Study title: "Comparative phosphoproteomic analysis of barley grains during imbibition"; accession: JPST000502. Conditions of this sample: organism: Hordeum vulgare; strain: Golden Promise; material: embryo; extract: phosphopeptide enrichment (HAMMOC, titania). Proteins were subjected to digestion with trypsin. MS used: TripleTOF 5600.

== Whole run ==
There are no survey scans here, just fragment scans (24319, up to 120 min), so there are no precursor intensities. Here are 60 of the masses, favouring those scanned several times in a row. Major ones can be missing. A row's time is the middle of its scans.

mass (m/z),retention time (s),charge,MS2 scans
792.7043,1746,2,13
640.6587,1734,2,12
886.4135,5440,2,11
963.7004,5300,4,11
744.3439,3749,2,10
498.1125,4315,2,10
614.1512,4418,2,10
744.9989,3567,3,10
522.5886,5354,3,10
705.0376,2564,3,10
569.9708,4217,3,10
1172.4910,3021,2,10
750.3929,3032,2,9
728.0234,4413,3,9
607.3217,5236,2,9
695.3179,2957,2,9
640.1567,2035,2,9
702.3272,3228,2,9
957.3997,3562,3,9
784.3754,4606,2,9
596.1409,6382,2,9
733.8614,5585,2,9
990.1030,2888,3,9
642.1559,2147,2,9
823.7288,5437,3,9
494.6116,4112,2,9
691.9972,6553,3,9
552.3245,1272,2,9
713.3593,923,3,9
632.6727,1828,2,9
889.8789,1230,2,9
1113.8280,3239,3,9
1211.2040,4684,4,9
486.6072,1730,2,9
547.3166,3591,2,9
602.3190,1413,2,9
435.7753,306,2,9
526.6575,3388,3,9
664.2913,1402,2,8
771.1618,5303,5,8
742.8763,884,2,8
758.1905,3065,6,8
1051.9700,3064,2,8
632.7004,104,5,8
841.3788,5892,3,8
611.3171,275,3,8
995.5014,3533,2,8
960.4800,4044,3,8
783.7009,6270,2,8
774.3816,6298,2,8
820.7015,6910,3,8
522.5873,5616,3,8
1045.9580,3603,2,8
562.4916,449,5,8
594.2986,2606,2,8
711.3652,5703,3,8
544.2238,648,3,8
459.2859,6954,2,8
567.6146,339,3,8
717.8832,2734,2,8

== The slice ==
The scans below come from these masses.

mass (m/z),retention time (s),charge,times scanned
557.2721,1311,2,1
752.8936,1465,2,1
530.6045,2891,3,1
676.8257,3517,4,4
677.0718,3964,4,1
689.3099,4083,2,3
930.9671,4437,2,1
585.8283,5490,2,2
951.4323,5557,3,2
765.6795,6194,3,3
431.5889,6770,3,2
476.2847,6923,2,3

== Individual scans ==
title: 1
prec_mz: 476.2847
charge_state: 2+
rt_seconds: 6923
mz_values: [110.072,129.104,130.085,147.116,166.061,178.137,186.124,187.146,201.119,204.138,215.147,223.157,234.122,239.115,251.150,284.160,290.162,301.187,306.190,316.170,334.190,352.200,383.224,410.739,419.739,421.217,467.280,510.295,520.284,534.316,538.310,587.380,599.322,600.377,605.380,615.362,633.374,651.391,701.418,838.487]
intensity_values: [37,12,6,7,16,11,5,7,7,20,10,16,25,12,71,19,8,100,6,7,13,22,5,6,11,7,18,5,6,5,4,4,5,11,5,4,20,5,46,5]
Top hit: LHTISVPGK (confidence 99%)
Marked peaks: 110.07 (immonium H), 129.10 (y1-18), 130.09 (y1-17), 147.12 (y1), 186.12 (y2-18), 204.14 (y2), 223.16 (a2), 239.12 (int. HT), 251.15 (b2), 284.16 (y3-17), 301.19 (y3), 334.19 (b3-18), 352.20 (b3), 383.22 (y4-17), 410.74 (y8-18^2+), 419.74 (y8^2+), 467.28 (parent-18^2+), 534.32 (b5-18), 600.38 (y6), 633.37 (b6-18), 651.39 (b6), 701.42 (y7), 838.49 (y8)

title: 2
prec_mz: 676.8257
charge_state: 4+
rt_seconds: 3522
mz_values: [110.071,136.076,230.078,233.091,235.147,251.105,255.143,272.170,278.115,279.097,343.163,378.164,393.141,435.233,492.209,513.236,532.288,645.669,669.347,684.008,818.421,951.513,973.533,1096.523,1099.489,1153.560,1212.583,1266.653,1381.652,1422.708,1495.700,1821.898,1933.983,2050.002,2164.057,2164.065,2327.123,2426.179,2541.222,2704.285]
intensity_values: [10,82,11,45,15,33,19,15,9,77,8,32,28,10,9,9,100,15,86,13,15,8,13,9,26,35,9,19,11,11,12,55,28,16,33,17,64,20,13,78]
Top hit: YDVYNDLGEGRPILGGNSDHPYPR (confidence 99%)
Marked peaks: 110.07 (immonium H), 136.08 (immonium Y), 230.08 (int. ND), 251.11 (a2), 255.14 (y2-17), 272.17 (y2), 278.12 (int. YN), 279.10 (b2), 343.16 (int. NDL), 378.16 (b3), 393.14 (int. YND), 435.23 (y3), 492.21 (int. DVYN), 532.29 (y4), 645.67 (y18^3+), 669.35 (y5), 684.01 (y19^3+), 818.42 (y15^2+), 1099.49 (y10), 1212.58 (y11), 1422.71 (y13), 1821.90 (y17), 2050.00 (y19), 2164.06 (y20), 2327.12 (y21), 2426.18 (y22), 2541.22 (y23), 2704.29 (parent)

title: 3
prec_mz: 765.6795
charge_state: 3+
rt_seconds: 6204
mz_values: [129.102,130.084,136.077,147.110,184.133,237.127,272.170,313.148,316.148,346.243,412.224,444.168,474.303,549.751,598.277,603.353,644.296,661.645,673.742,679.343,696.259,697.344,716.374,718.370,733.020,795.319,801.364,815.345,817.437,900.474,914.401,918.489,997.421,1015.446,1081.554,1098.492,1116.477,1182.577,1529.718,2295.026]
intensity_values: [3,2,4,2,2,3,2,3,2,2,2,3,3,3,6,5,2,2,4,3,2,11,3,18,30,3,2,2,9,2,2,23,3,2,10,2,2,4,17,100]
Top hit: VDS(ph)KGEVC(cam)GTTYTVDEQAKK (confidence 99%)
Marked peaks: 129.10 (y1-18), 130.08 (y1-17), 136.08 (immonium Y), 147.11 (y1), 316.15 (int. TVD), 346.24 (y3), 412.22 (b4-98), 444.17 (int. DEQA), 474.30 (y4), 598.28 (b6-98), 603.35 (y5), 696.26 (b6), 697.34 (b7-98), 718.37 (y6), 733.02 (parent-98^3+), 795.32 (b7), 817.44 (y7), 900.47 (y8-18), 914.40 (b9-98), 918.49 (y8), 1015.45 (b10-98), 1081.55 (y9), 1098.49 (y19^2+), 1182.58 (y10), 2295.03 (parent)

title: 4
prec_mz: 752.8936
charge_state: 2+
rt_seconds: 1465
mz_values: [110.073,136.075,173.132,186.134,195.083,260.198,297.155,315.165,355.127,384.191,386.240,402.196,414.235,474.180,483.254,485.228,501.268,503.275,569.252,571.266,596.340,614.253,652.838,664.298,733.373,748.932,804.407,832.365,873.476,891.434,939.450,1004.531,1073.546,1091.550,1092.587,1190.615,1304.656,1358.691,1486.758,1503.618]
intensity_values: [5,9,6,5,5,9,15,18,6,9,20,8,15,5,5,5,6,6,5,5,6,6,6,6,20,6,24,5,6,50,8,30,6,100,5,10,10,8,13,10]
Top hit: VTNVSLSATEQDIK (confidence 99%)
Marked peaks: 260.20 (y2), 297.16 (b3-18), 315.17 (b3), 386.24 (a4), 402.20 (int. TNVS), 414.24 (b4), 474.18 (int. TEQD), 483.25 (b5-18), 501.27 (b5), 503.28 (y4), 596.34 (b6-18), 652.84 (y12^2+), 733.37 (y6), 804.41 (y7), 873.48 (b9), 891.43 (y8), 1004.53 (y9), 1073.55 (y10-18), 1091.55 (y10), 1190.62 (y11), 1304.66 (y12), 1358.69 (b13)

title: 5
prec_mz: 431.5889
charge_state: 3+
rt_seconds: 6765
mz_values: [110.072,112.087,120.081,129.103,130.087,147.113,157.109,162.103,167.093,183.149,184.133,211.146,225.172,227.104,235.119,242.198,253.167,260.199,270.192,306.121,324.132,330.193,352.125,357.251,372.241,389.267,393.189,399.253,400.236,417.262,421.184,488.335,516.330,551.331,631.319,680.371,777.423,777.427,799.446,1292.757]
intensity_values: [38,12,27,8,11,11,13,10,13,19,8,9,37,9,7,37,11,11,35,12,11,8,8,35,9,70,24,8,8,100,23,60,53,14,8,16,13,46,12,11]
Top hit: RIFVPEGHPLK (confidence 99%)
Marked peaks: 110.07 (immonium H), 112.09 (immonium R-17), 120.08 (immonium F), 129.10 (y1-18), 130.09 (y1-17), 147.11 (y1), 183.15 (int. PL-28), 211.15 (int. PL), 227.10 (int. PE), 235.12 (int. HP), 242.20 (a2), 253.17 (b2-17), 260.20 (y2), 270.19 (b2), 306.12 (int. EGH-18), 324.13 (int. EGH), 357.25 (y3), 389.27 (a3), 399.25 (b3-18), 400.24 (b3-17), 417.26 (b3), 421.18 (int. PEGH), 488.34 (a4), 516.33 (b4), 551.33 (y5), 631.32 (int. PEGHPL), 680.37 (y6), 777.43 (y7), 799.45 (b7), 1292.76 (parent)

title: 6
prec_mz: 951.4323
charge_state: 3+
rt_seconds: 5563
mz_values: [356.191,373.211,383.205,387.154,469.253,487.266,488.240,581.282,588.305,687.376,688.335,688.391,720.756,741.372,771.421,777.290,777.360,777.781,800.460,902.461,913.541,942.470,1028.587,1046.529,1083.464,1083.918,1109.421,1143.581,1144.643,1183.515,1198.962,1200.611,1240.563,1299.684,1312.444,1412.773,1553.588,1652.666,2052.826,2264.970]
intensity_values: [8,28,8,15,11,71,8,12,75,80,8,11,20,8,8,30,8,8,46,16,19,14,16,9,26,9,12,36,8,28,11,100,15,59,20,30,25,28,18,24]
Top hit: MTEEC(gsh)GEQVQIVGDDLLVTNPTR (confidence 75%)
Marked peaks: 356.19 (y3-17), 469.25 (y4-18), 487.27 (y4), 588.31 (y5), 687.38 (y6), 800.46 (y7), 913.54 (y8), 1028.59 (y9), 1143.58 (y10), 1200.61 (y11), 1299.68 (y12), 1312.44 (b9), 1412.77 (y13), 1553.59 (b11), 1652.67 (b12), 2052.83 (b16), 2264.97 (b18)

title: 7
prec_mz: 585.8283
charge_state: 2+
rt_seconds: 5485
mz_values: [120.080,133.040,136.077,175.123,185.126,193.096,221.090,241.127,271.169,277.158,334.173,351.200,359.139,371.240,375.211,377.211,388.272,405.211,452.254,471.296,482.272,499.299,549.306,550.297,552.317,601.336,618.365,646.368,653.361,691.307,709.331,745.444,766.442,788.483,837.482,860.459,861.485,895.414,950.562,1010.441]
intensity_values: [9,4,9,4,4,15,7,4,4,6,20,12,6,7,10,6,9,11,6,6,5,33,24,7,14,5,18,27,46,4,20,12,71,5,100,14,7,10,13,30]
Top hit: GYIALTTYLR (confidence 99%)
Marked peaks: 136.08 (immonium Y), 185.13 (int. IA), 193.10 (a2), 221.09 (b2), 334.17 (b3), 375.21 (y6-17^2+), 405.21 (b4), 552.32 (y4), 601.34 (b6-18), 653.36 (y5), 766.44 (y6), 837.48 (y7), 950.56 (y8)

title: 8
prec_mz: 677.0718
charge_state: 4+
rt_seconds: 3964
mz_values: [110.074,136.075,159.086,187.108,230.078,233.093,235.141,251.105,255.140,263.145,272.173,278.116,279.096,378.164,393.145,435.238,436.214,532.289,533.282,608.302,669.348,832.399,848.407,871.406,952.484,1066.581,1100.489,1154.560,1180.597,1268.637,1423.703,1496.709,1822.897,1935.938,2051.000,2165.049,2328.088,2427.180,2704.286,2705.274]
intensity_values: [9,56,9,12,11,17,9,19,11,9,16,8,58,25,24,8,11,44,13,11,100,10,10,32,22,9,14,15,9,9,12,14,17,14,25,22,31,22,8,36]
Compared with scan 2, this peptide measures about 0.98 Da heavier. The peaks in common include that scan's b2, b3, y2, y3, y4 and y5. Shifted by that mass: that scan's y10 to 1100.49, y13 to 1423.70, y17 to 1822.90, y19 to 2051.00, y20 to 2165.05.
Top hit: YDVYNDLGEGRPILGGN(deam)SDHPYPR (confidence 95%)
Marked peaks: 110.07 (immonium H), 136.08 (immonium Y), 230.08 (int. ND), 251.11 (a2), 255.14 (y2-17), 272.17 (y2), 278.12 (int. YN), 279.10 (b2), 378.16 (b3), 393.15 (int. YND), 435.24 (y3), 436.21 (y7^2+), 532.29 (y4), 608.30 (y17^3+), 669.35 (y5), 871.41 (y7), 1100.49 (y10), 1423.70 (y13), 1822.90 (y17), 2051.00 (y19), 2165.05 (y20), 2328.09 (y21), 2427.18 (y22), 2705.27 (parent)

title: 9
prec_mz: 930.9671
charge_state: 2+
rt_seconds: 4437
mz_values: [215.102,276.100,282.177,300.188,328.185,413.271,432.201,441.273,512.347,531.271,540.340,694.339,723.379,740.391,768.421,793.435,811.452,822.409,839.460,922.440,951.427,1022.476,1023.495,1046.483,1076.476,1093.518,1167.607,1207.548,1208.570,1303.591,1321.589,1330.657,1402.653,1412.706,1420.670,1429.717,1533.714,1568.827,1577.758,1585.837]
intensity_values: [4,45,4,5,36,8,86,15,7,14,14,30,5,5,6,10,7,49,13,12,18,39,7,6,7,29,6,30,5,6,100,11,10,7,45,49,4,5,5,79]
Top hit: VDILVNNAAEQYVRPC(cam) (confidence 99%)
Marked peaks: 215.10 (b2), 276.10 (y2), 300.19 (a3), 328.19 (b3), 432.20 (y3), 441.27 (b4), 512.35 (a5), 531.27 (y4), 540.34 (b5), 694.34 (y5), 768.42 (b7), 793.44 (b14^2+), 822.41 (y6), 839.46 (b8), 922.44 (parent-17^2+), 951.43 (y7), 1022.48 (y8), 1076.48 (y9-17), 1093.52 (y9), 1167.61 (b11), 1207.55 (y10), 1303.59 (y11-18), 1321.59 (y11), 1330.66 (b12), 1402.65 (y12-18), 1412.71 (b13-17), 1420.67 (y12), 1429.72 (b13), 1568.83 (b14-17), 1585.84 (b14)

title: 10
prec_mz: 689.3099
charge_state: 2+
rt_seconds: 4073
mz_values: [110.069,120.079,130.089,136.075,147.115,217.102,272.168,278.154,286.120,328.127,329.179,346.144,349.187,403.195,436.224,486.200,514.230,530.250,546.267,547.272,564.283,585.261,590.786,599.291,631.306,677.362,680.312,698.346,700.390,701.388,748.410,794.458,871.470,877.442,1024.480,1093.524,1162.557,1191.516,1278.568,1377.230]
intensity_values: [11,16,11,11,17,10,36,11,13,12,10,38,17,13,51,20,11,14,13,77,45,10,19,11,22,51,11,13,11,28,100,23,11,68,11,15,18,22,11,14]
Top hit: VSS(ph)FEALQSAMK (confidence 99%)
Marked peaks: 120.08 (immonium F), 147.12 (y1), 278.15 (y2), 349.19 (y3), 403.20 (b4-98), 436.22 (y4), 546.27 (y5-18), 547.27 (y10-98^2+), 564.28 (y5), 590.79 (y11-98^2+), 677.36 (y6), 680.31 (parent-18^2+), 748.41 (y7), 877.44 (y8), 1093.52 (y10-98), 1191.52 (y10), 1278.57 (y11)

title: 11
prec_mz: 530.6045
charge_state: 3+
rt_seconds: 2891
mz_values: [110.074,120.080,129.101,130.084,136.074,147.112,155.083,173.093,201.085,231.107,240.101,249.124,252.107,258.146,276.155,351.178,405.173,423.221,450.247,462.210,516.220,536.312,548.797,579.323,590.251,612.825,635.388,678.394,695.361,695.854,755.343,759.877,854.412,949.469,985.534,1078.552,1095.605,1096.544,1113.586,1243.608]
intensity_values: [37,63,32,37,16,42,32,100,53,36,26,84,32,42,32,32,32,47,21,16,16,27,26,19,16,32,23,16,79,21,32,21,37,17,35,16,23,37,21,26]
Top hit: AEFEQVNHVIFEK (confidence 99%)
Marked peaks: 110.07 (immonium H), 120.08 (immonium F), 129.10 (y1-18), 130.08 (y1-17), 147.11 (y1), 173.09 (a2), 201.09 (b2), 252.11 (int. NH), 258.15 (y2-18), 276.16 (y2), 351.18 (int. VNH), 405.17 (int. FEQ), 423.22 (y3), 536.31 (y4), 548.80 (y9-17^2+), 612.83 (y10-18^2+), 635.39 (y5), 695.36 (y11^2+), 759.88 (y12^2+), 985.53 (y8), 1095.61 (y9-18), 1113.59 (y9)

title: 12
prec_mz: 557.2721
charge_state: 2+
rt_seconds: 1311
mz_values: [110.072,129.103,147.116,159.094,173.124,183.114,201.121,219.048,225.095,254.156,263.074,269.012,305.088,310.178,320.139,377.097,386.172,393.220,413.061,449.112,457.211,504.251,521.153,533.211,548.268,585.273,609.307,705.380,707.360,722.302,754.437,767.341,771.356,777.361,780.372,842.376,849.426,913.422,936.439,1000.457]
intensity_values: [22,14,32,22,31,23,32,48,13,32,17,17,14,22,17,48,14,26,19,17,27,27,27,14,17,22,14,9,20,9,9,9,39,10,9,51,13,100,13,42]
Top hit: LSAAWQM(ox)YK (confidence 99%)
Marked peaks: 129.10 (y1-18), 147.12 (y1), 159.09 (immonium W), 183.11 (b2-18), 201.12 (b2), 310.18 (y2), 386.17 (y5^2+), 457.21 (y3), 548.27 (parent-18^2+), 585.27 (y4), 771.36 (y5), 842.38 (y6), 849.43 (y7-64), 913.42 (y7), 1000.46 (y8)

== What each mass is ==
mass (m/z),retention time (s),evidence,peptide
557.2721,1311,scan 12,LSAAWQM(ox)YK
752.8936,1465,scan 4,VTNVSLSATEQDIK
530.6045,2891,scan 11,AEFEQVNHVIFEK
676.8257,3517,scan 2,YDVYNDLGEGRPILGGNSDHPYPR
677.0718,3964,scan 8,YDVYNDLGEGRPILGGN(deam)SDHPYPR
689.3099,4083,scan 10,VSS(ph)FEALQSAMK
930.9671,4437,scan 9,VDILVNNAAEQYVRPC(cam)
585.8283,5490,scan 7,GYIALTTYLR
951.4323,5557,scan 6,MTEEC(gsh)GEQVQIVGDDLLVTNPTR (uncertain)
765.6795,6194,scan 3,VDS(ph)KGEVC(cam)GTTYTVDEQAKK
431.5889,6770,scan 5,RIFVPEGHPLK
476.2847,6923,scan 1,LHTISVPGK